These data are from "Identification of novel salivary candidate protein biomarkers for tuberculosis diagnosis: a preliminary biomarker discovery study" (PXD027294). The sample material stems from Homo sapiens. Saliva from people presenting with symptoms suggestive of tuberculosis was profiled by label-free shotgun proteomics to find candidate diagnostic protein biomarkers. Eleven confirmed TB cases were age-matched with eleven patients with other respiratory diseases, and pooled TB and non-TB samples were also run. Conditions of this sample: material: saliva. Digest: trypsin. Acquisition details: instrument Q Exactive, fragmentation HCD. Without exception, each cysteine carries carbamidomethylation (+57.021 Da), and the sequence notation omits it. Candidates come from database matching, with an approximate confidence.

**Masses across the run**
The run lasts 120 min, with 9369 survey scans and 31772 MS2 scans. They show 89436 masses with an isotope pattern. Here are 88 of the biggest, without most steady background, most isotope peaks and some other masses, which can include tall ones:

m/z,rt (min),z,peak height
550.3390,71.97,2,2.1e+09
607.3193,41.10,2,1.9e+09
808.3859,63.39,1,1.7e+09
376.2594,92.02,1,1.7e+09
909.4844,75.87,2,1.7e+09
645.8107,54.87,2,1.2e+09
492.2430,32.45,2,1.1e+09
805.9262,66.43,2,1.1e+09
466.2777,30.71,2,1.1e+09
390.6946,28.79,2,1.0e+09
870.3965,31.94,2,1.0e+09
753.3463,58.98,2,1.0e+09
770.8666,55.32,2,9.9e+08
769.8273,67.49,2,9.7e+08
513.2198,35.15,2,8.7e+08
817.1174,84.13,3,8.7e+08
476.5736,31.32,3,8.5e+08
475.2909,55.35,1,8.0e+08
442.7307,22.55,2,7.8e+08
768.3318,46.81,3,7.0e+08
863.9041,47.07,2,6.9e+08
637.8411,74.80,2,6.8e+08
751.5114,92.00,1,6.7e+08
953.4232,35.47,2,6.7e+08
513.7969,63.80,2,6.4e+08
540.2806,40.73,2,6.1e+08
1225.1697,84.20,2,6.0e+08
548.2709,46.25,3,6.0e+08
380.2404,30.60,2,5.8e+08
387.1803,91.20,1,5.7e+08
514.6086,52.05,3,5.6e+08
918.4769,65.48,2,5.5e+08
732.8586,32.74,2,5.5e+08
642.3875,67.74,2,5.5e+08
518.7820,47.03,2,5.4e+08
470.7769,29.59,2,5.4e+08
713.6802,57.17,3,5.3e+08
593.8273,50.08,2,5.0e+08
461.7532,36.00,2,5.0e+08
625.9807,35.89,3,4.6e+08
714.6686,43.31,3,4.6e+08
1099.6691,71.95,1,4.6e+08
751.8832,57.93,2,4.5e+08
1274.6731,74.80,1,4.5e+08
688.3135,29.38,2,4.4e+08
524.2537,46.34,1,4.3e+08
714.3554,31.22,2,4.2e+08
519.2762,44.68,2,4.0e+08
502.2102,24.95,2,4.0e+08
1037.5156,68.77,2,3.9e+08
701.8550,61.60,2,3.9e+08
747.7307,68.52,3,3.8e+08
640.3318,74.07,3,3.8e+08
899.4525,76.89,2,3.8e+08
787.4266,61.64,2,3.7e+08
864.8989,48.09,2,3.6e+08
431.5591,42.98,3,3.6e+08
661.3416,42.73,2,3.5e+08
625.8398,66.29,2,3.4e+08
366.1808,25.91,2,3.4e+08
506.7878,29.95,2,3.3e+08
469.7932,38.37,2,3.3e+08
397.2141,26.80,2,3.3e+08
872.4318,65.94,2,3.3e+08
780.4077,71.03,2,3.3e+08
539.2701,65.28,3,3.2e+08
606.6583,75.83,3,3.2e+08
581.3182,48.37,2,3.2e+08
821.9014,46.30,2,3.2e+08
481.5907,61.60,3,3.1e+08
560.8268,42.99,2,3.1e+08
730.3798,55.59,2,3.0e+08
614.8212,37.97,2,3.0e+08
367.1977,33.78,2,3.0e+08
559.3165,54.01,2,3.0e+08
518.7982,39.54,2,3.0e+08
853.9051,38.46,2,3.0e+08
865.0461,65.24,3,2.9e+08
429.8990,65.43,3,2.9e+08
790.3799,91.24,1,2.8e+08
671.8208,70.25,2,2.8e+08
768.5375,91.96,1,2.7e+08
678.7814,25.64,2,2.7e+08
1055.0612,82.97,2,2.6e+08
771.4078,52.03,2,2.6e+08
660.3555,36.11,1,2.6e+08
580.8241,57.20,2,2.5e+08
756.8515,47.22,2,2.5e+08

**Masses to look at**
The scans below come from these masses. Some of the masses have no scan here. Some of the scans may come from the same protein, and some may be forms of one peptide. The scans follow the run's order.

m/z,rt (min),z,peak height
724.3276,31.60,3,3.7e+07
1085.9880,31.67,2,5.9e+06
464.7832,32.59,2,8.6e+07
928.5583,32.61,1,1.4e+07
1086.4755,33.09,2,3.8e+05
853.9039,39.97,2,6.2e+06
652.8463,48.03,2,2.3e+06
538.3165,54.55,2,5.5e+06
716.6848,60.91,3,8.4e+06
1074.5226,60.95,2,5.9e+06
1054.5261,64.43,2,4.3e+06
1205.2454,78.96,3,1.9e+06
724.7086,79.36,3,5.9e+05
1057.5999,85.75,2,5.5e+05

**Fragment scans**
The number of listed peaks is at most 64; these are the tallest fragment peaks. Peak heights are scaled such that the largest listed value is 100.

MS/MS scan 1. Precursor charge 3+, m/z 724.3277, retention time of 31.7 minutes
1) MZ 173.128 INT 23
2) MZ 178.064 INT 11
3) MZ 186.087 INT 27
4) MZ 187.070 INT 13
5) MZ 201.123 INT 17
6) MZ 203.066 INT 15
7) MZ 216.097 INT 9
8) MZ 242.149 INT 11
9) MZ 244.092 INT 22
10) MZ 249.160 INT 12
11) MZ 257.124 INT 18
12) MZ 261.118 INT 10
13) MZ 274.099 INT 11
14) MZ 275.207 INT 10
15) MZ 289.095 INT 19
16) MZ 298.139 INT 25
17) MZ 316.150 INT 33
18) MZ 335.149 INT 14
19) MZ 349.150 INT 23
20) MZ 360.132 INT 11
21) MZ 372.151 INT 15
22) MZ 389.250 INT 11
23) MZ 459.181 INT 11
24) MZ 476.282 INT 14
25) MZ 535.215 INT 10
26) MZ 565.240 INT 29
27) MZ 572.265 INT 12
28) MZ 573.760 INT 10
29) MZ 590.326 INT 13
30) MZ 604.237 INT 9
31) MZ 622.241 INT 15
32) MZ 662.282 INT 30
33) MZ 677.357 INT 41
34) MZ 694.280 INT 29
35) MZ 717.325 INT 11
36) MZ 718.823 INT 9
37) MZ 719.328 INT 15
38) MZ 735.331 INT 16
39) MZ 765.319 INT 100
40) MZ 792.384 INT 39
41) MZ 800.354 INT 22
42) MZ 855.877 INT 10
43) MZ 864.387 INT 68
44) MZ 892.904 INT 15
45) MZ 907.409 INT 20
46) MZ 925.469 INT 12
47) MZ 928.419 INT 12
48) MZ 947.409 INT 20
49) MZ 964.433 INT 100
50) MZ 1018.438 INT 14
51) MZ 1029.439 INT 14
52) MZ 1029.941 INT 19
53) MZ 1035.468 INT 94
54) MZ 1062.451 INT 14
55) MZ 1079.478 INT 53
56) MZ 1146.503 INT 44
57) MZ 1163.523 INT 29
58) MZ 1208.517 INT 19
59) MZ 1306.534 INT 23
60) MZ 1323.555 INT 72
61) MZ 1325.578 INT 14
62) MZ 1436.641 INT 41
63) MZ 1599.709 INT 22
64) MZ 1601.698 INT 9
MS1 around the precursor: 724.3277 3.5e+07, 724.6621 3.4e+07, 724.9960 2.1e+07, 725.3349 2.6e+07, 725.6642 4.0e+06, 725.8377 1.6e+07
Labelled peaks:
m/z 173.13: a2
m/z 186.09: int GQ
m/z 187.07: int DA
m/z 201.12: b2
m/z 203.07: int SD
m/z 244.09: int DAG
m/z 257.12: int AGQ
m/z 275.21: y2
m/z 289.10: int CQ
m/z 298.14: b3-H2O
m/z 316.15: b3
m/z 349.15: int GQY
m/z 360.13: int CQA
m/z 372.15: int DAGQ
m/z 389.25: y3
m/z 476.28: y4
m/z 565.24: int QYLC
m/z 572.27: b6
m/z 590.33: y5
m/z 662.28: y12^2
m/z 677.36: y6
m/z 717.33: b7-H2O
m/z 718.82: y13^2
m/z 719.33: y13^2+i
m/z 735.33: b7
m/z 792.38: y7
m/z 800.35: y14^2
m/z 855.88: y15-NH3^2
m/z 864.39: y15^2
m/z 892.90: y16^2
m/z 907.41: y8
m/z 928.42: y17^2
m/z 947.41: y9-NH3
m/z 964.43: y9
m/z 1018.44: y10-NH3
m/z 1029.44: y19^2
m/z 1029.94: y19^2+i
m/z 1035.47: y10
m/z 1146.50: y11-NH3
m/z 1163.52: y11
m/z 1306.53: y12-NH3
m/z 1323.56: y12
m/z 1436.64: y13
m/z 1599.71: y14
Leading candidate: LSDAGQYLCQAGDDSNSNKK
Confidence in the match: 99%
Runners-up: none
Protein: Polymeric immunoglobulin receptor (PIGR, P01833)

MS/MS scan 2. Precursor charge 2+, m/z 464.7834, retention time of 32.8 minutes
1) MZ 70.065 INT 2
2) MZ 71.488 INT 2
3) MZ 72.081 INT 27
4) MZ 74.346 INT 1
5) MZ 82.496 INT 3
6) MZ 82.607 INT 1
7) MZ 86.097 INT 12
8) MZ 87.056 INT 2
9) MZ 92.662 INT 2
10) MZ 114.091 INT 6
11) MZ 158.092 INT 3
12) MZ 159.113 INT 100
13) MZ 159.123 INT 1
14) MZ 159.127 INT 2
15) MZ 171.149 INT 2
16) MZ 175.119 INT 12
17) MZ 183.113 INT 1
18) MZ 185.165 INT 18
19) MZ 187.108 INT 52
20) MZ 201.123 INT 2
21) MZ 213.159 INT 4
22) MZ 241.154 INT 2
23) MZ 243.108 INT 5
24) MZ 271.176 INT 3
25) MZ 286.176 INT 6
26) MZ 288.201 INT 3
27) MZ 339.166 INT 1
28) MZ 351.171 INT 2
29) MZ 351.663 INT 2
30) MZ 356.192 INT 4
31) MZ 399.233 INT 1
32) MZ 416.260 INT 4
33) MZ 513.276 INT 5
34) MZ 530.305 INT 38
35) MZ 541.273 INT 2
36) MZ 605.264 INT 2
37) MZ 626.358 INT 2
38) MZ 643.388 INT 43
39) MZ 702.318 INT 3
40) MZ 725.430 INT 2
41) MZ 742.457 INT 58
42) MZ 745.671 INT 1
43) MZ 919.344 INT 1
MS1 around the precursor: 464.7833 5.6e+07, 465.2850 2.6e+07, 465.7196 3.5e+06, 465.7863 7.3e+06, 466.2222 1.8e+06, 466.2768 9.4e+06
Labelled peaks:
m/z 72.08: Imm-V
m/z 86.10: Imm-L/I
m/z 87.06: Imm-N
m/z 158.09: y1-NH3
m/z 159.11: a2
m/z 175.12: y1
m/z 185.17: int VI-CO
m/z 187.11: b2
m/z 213.16: int VI
m/z 243.11: int NQ
m/z 271.18: y2-NH3
m/z 286.18: b3
m/z 288.20: y2
m/z 356.19: int INQ
m/z 399.23: y3-NH3
m/z 416.26: y3
m/z 513.28: y4-NH3
m/z 530.31: y4
m/z 626.36: y5-NH3
m/z 643.39: y5
m/z 725.43: y6-NH3
m/z 742.46: y6
Leading candidate: SVVINQLR
Confidence in the match: 99%
Runners-up: none
Protein: Polymeric immunoglobulin receptor (PIGR, P01833)

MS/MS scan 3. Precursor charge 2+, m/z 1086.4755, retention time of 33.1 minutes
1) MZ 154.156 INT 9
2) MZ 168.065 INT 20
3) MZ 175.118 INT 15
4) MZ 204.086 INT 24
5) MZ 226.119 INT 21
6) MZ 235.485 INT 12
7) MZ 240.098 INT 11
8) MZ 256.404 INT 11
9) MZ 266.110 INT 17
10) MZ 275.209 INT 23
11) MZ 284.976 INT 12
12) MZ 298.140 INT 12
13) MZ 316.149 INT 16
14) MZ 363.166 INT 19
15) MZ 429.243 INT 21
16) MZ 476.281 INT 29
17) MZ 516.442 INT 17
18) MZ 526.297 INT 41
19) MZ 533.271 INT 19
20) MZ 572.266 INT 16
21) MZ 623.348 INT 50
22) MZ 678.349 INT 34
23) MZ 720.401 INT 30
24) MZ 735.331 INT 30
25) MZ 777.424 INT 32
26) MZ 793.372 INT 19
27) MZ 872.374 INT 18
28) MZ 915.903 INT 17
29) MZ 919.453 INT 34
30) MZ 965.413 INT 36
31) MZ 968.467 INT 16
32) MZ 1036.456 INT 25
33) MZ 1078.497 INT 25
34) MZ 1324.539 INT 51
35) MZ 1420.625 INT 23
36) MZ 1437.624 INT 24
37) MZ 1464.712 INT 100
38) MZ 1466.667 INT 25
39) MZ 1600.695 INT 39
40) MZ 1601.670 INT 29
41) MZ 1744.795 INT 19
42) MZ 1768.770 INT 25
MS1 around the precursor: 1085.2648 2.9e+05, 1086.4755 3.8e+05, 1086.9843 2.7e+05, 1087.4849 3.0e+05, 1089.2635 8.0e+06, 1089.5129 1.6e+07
Against scan 1, this peptide measures about 0.98 Da heavier. Recurring here: scan 1's b3, b6, b7, y2 and y4. Shifted by that mass: that scan's y6 to 678.35, y7 to 793.37, y9 to 965.41, y10 to 1036.46, y12 to 1324.54.
Labelled peaks:
m/z 275.21: y2
m/z 298.14: b3-H2O
m/z 316.15: b3
m/z 476.28: y4
m/z 572.27: b6
m/z 678.35: y6
m/z 735.33: b7
m/z 793.37: y7
m/z 965.41: y9
m/z 1036.46: y10
m/z 1324.54: y12
m/z 1420.63: y13-NH3
m/z 1437.62: y13
m/z 1600.70: y14
m/z 1768.77: y16-NH3
Leading candidate: LSDAGQYLCQAGDDSN[Deamidated]SNKK
Confidence in the match: 90%
Runners-up: LSDAGQYLCQAGDDSNSN[Deamidated]KK - 5%
The site of the modification is ambiguous.
Protein: Polymeric immunoglobulin receptor (PIGR, P01833)

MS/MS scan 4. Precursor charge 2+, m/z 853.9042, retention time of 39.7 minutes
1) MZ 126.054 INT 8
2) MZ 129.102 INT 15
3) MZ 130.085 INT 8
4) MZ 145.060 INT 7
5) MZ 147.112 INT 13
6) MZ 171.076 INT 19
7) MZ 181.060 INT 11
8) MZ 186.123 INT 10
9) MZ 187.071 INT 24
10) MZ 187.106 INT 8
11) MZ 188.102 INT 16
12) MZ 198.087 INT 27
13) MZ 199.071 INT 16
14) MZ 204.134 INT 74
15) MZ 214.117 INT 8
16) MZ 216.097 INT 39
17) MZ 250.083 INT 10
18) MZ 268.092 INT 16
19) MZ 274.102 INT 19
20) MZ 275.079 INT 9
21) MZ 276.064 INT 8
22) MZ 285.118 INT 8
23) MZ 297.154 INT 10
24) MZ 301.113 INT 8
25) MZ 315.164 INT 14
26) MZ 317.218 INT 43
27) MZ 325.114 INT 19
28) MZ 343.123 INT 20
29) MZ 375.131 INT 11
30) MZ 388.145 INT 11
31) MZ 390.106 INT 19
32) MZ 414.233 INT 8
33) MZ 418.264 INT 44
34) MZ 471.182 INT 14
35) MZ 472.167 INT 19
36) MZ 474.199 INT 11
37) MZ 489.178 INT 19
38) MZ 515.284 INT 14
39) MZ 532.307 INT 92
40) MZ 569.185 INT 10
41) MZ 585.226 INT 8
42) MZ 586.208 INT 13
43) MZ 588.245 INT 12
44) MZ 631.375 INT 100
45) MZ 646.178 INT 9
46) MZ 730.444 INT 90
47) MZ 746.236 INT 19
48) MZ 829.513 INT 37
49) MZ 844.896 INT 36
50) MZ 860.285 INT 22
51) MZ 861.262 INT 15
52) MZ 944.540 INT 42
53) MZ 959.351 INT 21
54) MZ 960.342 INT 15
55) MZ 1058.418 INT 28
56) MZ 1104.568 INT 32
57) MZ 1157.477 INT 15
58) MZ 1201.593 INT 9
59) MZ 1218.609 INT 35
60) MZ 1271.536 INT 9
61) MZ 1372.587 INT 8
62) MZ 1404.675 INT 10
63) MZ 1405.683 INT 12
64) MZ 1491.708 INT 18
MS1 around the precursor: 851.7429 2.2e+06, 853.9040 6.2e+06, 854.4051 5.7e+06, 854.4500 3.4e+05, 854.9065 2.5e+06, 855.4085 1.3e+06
Labelled peaks:
m/z 129.10: y1-H2O
m/z 130.09: y1-NH3
m/z 145.06: int SG
m/z 147.11: y1
m/z 186.12: y2-H2O
m/z 187.07: int GE
m/z 187.11: y2-NH3
m/z 188.10: a2
m/z 198.09: b2-H2O
m/z 199.07: b2-NH3
m/z 204.13: y2
m/z 214.12: int VN
m/z 216.10: b2
m/z 274.10: int SGE
m/z 275.08: int NC
m/z 276.06: int CD
m/z 285.12: b3-H2O
m/z 297.15: int VNT-H2O
m/z 301.11: int GEN
m/z 315.16: int VNT
m/z 317.22: y3
m/z 343.12: b4-NH3
m/z 375.13: int CDV
m/z 388.15: int SGEN
m/z 390.11: int NCD
m/z 414.23: int VVNT
m/z 418.26: y4
m/z 471.18: b5-H2O
m/z 472.17: b5-NH3
m/z 474.20: int CDVV
m/z 489.18: int NCDV
m/z 515.28: y5-NH3
m/z 532.31: y5
m/z 585.23: b6-H2O
m/z 586.21: b6-NH3
m/z 631.38: y6
m/z 730.44: y7
m/z 746.24: b7-NH3
m/z 829.51: y8
m/z 844.90: parent-H2O^2
m/z 860.29: b8-H2O
m/z 861.26: b8-NH3
m/z 944.54: y9
m/z 959.35: b9-H2O
m/z 960.34: b9-NH3
m/z 1058.42: b10-H2O
m/z 1104.57: y10
m/z 1157.48: b11-H2O
m/z 1201.59: y11-NH3
m/z 1218.61: y11
m/z 1271.54: b12-H2O
m/z 1372.59: b13-H2O
m/z 1404.68: y13
m/z 1405.68: y13+i
m/z 1491.71: y14
Leading candidate: QSSGENCDVVVNTLGK
Confidence in the match: 99%
Runners-up: none
Protein: Polymeric immunoglobulin receptor (PIGR, P01833)

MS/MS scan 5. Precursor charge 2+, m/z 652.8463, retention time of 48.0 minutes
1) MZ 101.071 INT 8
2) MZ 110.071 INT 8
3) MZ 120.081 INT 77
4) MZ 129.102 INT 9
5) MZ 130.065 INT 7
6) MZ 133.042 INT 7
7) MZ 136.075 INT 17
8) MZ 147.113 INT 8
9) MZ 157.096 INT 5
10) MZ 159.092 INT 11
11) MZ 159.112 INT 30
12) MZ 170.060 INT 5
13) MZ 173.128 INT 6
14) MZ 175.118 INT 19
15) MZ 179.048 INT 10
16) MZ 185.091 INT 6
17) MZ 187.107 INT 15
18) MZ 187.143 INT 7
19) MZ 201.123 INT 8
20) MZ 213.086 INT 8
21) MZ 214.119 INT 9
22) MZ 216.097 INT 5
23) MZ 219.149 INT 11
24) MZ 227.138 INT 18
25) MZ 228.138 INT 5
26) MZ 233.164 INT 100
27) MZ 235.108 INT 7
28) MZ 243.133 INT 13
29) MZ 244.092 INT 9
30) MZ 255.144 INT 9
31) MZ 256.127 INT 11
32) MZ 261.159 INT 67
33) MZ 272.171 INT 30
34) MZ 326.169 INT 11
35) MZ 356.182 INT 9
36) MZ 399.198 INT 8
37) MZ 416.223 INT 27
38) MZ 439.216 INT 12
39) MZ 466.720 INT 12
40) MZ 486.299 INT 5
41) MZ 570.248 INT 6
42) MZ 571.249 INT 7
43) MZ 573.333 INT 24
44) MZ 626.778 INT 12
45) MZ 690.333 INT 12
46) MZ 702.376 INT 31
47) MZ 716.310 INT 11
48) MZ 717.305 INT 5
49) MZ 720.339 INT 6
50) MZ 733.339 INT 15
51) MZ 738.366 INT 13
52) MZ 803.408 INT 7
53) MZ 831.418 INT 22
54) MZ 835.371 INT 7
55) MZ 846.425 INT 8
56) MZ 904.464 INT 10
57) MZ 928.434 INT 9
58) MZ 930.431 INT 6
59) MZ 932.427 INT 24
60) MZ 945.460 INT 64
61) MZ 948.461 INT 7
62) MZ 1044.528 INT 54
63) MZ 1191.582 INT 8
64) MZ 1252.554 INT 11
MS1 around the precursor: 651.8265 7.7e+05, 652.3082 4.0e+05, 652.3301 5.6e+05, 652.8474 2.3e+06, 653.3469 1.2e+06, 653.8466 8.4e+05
Labelled peaks:
m/z 120.08: Imm-F
m/z 175.12: y1
m/z 214.12: int VN
m/z 216.10: int NE-CO
m/z 233.16: a2
m/z 244.09: int NE
m/z 255.14: y2-NH3
m/z 261.16: b2
m/z 272.17: y2
m/z 486.30: y4
m/z 573.33: y5
m/z 702.38: y6
m/z 831.42: y7
m/z 928.43: y8-NH3
m/z 945.46: y8
m/z 1044.53: y9
Leading candidate: LFVNEESTIPR
Confidence in the match: 99%
Runners-up: none
Protein: Polymeric immunoglobulin receptor (PIGR, P01833)

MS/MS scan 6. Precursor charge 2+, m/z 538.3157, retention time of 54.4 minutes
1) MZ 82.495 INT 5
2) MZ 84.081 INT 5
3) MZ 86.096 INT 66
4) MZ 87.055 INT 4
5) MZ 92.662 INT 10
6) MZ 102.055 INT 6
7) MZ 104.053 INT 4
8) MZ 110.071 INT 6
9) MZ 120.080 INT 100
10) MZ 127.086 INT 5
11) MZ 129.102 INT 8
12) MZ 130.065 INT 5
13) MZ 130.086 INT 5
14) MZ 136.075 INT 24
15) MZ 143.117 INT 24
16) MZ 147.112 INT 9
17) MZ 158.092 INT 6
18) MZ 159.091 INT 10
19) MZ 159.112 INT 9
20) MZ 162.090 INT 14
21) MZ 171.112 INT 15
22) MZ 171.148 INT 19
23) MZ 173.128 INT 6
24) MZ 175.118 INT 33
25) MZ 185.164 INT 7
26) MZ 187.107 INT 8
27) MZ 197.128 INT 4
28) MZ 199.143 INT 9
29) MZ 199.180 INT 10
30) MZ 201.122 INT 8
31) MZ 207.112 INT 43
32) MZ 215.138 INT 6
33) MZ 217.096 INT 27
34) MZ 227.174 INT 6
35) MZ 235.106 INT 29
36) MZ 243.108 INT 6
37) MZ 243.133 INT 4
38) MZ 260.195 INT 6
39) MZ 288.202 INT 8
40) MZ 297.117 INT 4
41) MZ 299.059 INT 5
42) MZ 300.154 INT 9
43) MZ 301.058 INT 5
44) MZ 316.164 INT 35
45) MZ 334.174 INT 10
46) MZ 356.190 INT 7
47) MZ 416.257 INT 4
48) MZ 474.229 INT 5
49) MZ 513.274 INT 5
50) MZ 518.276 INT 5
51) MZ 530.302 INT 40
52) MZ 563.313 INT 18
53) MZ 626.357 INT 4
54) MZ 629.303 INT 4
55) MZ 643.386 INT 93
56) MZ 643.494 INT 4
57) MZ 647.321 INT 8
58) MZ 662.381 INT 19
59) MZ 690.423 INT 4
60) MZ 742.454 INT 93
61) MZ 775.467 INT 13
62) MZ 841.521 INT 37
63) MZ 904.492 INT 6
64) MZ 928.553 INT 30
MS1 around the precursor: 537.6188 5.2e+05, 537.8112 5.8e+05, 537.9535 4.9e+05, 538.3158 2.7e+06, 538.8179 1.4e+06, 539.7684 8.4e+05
Compared with scan 2, this peptide measures about 147.06 Da heavier. Shared peaks include that scan's y1, y2, y3, y4, y5 and y6. Shifted by that mass: scan 2's b2 to 334.17 (b3 here).
Labelled peaks:
m/z 86.10: Imm-L/I
m/z 87.06: Imm-N
m/z 120.08: Imm-F
m/z 158.09: y1-NH3
m/z 159.11: int SV-CO
m/z 171.15: int VV-CO
m/z 175.12: y1
m/z 187.11: int SV
m/z 199.14: int VV
m/z 207.11: a2
m/z 217.10: b2-H2O
m/z 235.11: b2
m/z 243.11: int NQ
m/z 288.20: y2
m/z 316.16: b3-H2O
m/z 334.17: b3
m/z 356.19: int INQ
m/z 416.26: y3
m/z 513.27: y4-NH3
m/z 530.30: y4
m/z 626.36: y5-NH3
m/z 643.39: y5
m/z 742.45: y6
m/z 841.52: y7
m/z 928.55: y8
Leading candidate: FSVVINQLR
Confidence in the match: 99%
Runners-up: none
Protein: Polymeric immunoglobulin receptor (PIGR, P01833)

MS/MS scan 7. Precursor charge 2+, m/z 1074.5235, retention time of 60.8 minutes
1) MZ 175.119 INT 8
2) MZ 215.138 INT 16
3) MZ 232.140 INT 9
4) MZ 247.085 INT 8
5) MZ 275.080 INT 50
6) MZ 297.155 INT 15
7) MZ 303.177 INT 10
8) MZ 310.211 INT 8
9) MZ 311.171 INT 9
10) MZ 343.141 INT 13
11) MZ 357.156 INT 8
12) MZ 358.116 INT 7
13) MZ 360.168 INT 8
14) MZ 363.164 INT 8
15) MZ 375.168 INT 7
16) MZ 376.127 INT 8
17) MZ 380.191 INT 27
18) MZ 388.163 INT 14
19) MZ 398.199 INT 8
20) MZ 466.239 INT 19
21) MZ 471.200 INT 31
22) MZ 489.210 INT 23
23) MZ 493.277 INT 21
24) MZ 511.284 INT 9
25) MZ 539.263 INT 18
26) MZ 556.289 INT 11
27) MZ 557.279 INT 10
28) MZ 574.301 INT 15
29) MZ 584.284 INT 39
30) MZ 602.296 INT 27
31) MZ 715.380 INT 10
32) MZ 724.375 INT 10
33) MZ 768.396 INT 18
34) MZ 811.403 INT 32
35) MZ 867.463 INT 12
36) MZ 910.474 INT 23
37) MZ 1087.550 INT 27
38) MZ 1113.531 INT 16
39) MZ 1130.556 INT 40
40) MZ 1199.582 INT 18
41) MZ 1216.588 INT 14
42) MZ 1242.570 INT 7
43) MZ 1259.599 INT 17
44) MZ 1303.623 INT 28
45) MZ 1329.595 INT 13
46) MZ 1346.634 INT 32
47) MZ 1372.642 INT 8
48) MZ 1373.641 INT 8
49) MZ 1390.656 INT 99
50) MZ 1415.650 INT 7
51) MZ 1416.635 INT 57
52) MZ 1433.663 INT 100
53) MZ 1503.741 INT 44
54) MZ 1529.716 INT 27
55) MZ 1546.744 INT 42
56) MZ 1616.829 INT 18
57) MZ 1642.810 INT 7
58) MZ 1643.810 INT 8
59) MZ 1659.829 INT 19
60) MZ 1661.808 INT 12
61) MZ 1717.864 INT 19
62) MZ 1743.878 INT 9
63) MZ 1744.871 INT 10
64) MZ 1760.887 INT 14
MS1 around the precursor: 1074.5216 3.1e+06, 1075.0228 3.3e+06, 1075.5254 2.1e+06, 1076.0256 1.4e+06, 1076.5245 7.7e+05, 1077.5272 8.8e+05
Labelled peaks:
m/z 175.12: y1
m/z 215.14: int IT
m/z 232.14: y2
m/z 247.09: a3
m/z 275.08: b3
m/z 303.18: y3
m/z 357.16: int CIT-H2O
m/z 360.17: a4
m/z 375.17: int CIT
m/z 388.16: b4
m/z 466.24: y4
m/z 471.20: b5-H2O
m/z 489.21: b5
m/z 574.30: a6
m/z 584.28: b6-H2O
m/z 602.30: b6
m/z 715.38: b7
m/z 724.38: y6
m/z 811.40: y7
m/z 910.47: y8
m/z 1113.53: y10-NH3
m/z 1130.56: y10
m/z 1242.57: y11-NH3
m/z 1259.60: y11
m/z 1329.60: y12-NH3
m/z 1346.63: y12
m/z 1415.65: y13-H2O
m/z 1416.64: y13-NH3
m/z 1433.66: y13
m/z 1529.72: y14-NH3
m/z 1546.74: y14
m/z 1642.81: y15-NH3
m/z 1643.81: y15-NH3+i
m/z 1659.83: y15
m/z 1760.89: y16
Leading candidate: GGCITLISSEGYVSSK[Carbamyl]YAGR
Confidence in the match: 90%
Runners-up: none
Protein: Polymeric immunoglobulin receptor (PIGR, P01833)

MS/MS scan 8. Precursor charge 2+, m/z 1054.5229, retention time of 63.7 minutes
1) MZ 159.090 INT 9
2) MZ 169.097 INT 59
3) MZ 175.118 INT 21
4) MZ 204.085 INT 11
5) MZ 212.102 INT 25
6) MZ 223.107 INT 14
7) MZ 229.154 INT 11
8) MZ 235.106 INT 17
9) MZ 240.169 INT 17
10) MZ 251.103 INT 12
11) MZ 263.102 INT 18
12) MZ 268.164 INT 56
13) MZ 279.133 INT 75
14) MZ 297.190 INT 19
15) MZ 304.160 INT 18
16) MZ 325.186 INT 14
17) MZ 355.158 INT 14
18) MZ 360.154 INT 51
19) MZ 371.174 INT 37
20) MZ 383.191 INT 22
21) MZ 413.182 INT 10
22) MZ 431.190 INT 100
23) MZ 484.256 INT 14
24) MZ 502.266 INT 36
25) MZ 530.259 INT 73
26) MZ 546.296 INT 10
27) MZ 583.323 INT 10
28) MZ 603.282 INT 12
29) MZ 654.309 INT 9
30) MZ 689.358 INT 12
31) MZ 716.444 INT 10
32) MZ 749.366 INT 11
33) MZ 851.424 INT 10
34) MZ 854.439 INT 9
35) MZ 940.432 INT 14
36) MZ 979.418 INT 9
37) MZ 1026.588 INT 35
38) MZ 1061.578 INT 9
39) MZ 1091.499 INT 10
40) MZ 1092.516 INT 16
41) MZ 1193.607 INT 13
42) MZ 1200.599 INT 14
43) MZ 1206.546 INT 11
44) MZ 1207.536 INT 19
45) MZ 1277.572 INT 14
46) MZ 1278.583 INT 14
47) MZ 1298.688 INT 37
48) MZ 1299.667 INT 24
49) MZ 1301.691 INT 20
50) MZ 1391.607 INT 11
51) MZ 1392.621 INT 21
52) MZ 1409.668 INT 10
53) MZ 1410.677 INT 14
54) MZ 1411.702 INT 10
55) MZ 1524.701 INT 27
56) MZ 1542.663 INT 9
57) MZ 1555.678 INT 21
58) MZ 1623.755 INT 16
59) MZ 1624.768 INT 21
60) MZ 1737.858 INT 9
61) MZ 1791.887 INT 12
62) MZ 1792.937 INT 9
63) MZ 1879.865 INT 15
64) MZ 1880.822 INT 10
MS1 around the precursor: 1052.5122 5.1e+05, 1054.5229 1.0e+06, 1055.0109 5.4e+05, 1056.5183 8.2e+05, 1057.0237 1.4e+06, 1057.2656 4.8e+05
Labelled peaks:
m/z 159.09: Imm-W
m/z 175.12: y1
m/z 371.17: b3
m/z 484.26: b4
m/z 583.32: b5
m/z 851.42: y7
m/z 1193.61: y10
m/z 1392.62: y12-NH3
m/z 1409.67: y12
m/z 1410.68: y12+i
m/z 1524.70: y13
m/z 1623.76: y14
m/z 1624.77: y14+i
Leading candidate: CPLLVDSEGWVKAQYEGR via the M+1 peak
Confidence in the match: 85%
Runners-up: other - 15%
Protein: Polymeric immunoglobulin receptor (PIGR, P01833)

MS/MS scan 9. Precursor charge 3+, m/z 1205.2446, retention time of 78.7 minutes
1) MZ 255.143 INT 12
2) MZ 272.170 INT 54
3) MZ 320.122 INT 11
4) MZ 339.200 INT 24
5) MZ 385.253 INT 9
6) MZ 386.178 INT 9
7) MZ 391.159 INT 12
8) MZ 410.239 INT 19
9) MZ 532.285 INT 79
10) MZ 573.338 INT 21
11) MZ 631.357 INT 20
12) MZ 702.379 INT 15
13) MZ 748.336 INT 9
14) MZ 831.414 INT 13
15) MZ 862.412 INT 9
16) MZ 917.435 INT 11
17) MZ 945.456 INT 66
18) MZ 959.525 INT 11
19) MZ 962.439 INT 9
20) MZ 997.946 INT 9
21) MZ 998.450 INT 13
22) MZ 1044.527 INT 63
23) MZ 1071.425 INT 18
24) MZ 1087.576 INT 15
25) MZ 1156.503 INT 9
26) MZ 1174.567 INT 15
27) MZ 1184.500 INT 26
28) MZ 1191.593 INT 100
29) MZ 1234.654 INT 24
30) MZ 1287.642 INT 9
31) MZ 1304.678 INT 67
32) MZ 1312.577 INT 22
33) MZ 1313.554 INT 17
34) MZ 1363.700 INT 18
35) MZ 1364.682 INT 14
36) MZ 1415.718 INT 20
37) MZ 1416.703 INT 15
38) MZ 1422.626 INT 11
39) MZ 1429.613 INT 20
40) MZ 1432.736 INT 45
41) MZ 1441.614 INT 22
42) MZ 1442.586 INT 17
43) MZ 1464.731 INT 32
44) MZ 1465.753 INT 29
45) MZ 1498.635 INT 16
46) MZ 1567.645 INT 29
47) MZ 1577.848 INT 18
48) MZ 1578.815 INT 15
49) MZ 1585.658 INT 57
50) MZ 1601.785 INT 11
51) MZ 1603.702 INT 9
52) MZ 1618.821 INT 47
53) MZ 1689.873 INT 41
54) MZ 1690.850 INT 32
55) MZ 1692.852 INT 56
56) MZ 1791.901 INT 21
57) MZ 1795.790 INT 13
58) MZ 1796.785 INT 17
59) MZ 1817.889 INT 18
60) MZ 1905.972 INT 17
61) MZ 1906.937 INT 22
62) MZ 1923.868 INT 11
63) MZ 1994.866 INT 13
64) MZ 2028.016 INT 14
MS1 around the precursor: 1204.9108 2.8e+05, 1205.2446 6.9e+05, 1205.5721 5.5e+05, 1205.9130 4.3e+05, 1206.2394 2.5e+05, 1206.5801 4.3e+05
Relative to scan 5, the neutral mass is about 2309.03 Da heavier. The peaks in common include that scan's y2, y5, y6, y7, y8 and y9.
Labelled peaks:
m/z 255.14: y2-NH3
m/z 272.17: y2
m/z 339.20: int PIQ
m/z 385.25: y3
m/z 386.18: int QAW
m/z 410.24: int PIQA
m/z 573.34: y5
m/z 702.38: y6
m/z 831.41: y7
m/z 945.46: y8
m/z 998.45: b19^2
m/z 1044.53: y9
m/z 1071.43: b10-H2O
m/z 1174.57: y10-NH3
m/z 1184.50: b11-H2O
m/z 1191.59: y10
m/z 1287.64: y11-NH3
m/z 1304.68: y11
m/z 1313.55: b12
m/z 1415.72: y12-NH3
m/z 1432.74: y12
m/z 1442.59: b13
m/z 1601.79: y13-NH3
m/z 1618.82: y13
m/z 1689.87: y14
m/z 1796.79: b17
m/z 1817.89: y15
m/z 2028.02: y17
Leading candidate: YLCGAHSDGQLQ[Ammonia-loss]EGSPIQAWQLFVNEESTIPR
Confidence in the match: 55%
Runners-up: YLCGAHSDGQ[Ammonia-loss]LQEGSPIQAWQLFVNEESTIPR - 15%; other - 30%
The site of the modification is ambiguous.
Protein: Polymeric immunoglobulin receptor (PIGR, P01833), if the peptide is right

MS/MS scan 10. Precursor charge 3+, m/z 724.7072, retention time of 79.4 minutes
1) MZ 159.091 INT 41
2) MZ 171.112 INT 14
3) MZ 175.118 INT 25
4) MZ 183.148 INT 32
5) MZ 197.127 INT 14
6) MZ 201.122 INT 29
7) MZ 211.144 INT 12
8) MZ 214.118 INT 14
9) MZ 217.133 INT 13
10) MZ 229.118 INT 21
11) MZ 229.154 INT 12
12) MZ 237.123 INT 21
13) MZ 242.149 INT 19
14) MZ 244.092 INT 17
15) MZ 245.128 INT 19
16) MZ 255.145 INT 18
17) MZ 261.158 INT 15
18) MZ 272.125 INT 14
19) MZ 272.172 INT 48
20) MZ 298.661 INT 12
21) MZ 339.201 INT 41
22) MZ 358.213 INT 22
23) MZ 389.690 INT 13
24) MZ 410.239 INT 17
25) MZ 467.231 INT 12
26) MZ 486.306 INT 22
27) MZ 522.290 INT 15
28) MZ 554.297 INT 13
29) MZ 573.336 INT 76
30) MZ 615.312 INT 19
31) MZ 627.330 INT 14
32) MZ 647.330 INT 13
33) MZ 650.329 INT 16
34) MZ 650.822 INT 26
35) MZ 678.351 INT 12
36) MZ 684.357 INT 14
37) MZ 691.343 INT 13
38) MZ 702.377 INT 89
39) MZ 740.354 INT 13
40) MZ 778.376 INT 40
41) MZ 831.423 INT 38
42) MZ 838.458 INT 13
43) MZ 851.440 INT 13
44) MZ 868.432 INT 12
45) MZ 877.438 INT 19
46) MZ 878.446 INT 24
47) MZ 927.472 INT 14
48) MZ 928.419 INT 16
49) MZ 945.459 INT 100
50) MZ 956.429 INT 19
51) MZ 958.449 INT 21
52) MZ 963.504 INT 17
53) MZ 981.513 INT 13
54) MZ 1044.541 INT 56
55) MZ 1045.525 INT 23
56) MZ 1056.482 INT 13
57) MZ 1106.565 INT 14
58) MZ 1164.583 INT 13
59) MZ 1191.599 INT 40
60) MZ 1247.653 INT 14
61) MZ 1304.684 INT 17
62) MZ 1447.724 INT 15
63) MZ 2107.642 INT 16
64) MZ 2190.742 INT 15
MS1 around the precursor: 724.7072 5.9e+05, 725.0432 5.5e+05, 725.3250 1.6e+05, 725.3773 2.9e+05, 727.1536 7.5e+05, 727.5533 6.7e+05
Relative to scan 5, this peptide measures about 867.42 Da heavier. Shared peaks include that scan's y1, y2, y4, y5, y6, y7, y8 and y9.
Labelled peaks:
m/z 159.09: Imm-W
m/z 175.12: y1
m/z 183.15: int PI-CO
m/z 211.14: int PI
m/z 214.12: a3
m/z 242.15: int IQ
m/z 244.09: int NE
m/z 255.15: y2-NH3
m/z 261.16: int LF
m/z 272.17: y2
m/z 339.20: int PIQ
m/z 410.24: int PIQA
m/z 486.31: y4
m/z 554.30: b6
m/z 573.34: y5
m/z 702.38: y6
m/z 831.42: y7
m/z 868.43: b8
m/z 945.46: y8
m/z 963.50: b9-H2O
m/z 981.51: b9
m/z 1044.54: y9
m/z 1191.60: y10
m/z 1304.68: y11
Leading candidate: GSPIQAWQLFVNEESTIPR
Confidence in the match: 99%
Runners-up: none
Protein: Polymeric immunoglobulin receptor (PIGR, P01833)

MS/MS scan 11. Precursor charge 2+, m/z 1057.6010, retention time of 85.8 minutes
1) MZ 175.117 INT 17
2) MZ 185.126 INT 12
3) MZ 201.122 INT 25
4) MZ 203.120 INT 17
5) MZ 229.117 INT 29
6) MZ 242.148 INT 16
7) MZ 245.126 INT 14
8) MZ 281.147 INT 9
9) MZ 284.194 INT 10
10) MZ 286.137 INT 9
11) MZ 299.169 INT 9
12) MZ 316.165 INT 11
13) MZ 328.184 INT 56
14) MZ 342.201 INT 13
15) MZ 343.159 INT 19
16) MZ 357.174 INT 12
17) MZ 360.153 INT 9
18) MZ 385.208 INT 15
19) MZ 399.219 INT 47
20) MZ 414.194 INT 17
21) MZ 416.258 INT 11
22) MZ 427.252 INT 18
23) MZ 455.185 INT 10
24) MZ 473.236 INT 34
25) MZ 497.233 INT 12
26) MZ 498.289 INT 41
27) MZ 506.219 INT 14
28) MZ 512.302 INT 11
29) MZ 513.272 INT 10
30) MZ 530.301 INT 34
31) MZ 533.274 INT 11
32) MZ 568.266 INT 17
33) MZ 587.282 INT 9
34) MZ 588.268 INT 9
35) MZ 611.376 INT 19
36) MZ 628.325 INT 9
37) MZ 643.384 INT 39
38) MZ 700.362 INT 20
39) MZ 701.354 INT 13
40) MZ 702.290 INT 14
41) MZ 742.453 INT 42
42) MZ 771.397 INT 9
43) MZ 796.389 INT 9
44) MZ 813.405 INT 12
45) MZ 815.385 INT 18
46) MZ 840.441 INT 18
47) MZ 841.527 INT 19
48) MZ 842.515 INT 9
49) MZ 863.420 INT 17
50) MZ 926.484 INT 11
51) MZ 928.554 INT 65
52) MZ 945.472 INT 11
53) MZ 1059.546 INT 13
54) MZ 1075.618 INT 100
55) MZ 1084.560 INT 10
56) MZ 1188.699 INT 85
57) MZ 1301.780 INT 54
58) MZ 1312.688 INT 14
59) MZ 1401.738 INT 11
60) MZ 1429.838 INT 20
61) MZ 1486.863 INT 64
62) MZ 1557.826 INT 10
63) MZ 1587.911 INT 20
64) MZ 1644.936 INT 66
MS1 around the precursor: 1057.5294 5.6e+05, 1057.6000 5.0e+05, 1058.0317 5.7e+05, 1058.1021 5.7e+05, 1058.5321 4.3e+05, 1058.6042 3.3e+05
Relative to scan 6, the neutral mass is about 1038.57 Da heavier. Recurring here: scan 6's y1, y3, y4, y5, y6 and y8.
Labelled peaks:
m/z 175.12: y1
m/z 201.12: a2
m/z 229.12: b2
m/z 242.15: int IQ
m/z 299.17: int IQG
m/z 342.20: b3
m/z 357.17: int DIQ
m/z 414.19: int DIQG
m/z 416.26: y3
m/z 513.27: y4-NH3
m/z 530.30: y4
m/z 628.33: b6
m/z 643.38: y5
m/z 742.45: y6
m/z 813.41: b8
m/z 926.48: b9
m/z 928.55: y8
m/z 1075.62: y9
m/z 1188.70: y10
m/z 1301.78: y11
m/z 1429.84: y12
m/z 1486.86: y13
m/z 1587.91: y14
m/z 1644.94: y15
Leading candidate: LDIQGTGQLLFSVVINQLR
Confidence in the match: 99%
Runners-up: none
Protein: Polymeric immunoglobulin receptor (PIGR, P01833)

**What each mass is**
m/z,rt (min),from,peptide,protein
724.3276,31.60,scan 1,LSDAGQYLCQAGDDSNSNKK,PIGR
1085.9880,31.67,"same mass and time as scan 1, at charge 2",LSDAGQYLCQAGDDSNSNKK,PIGR
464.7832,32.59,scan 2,SVVINQLR,PIGR
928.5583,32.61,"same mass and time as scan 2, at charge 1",SVVINQLR,PIGR
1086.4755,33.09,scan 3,LSDAGQYLCQAGDDSN[Deamidated]SNKK (site uncertain),PIGR
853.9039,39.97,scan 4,QSSGENCDVVVNTLGK,PIGR
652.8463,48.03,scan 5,LFVNEESTIPR,PIGR
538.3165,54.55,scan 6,FSVVINQLR,PIGR
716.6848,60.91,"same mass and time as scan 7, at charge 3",GGCITLISSEGYVSSK[Carbamyl]YAGR,PIGR
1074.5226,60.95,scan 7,GGCITLISSEGYVSSK[Carbamyl]YAGR,PIGR
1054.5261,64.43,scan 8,CPLLVDSEGWVKAQYEGR via the M+1 peak,PIGR
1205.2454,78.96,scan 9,YLCGAHSDGQLQ[Ammonia-loss]EGSPIQAWQLFVNEESTIPR (uncertain),"PIGR, if the peptide is right"
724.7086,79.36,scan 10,GSPIQAWQLFVNEESTIPR,PIGR
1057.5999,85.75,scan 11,LDIQGTGQLLFSVVINQLR,PIGR

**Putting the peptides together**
- Scans 1, 2, 3, 4, 5, 6, 7, 8, 10 and 11: 9 peptides of Polymeric immunoglobulin receptor (PIGR, P01833). These scans cover residues 62-81, 193-231, 273-288, 336-354 and 395-412 of its 764 residues. Scan 9 may belong here too.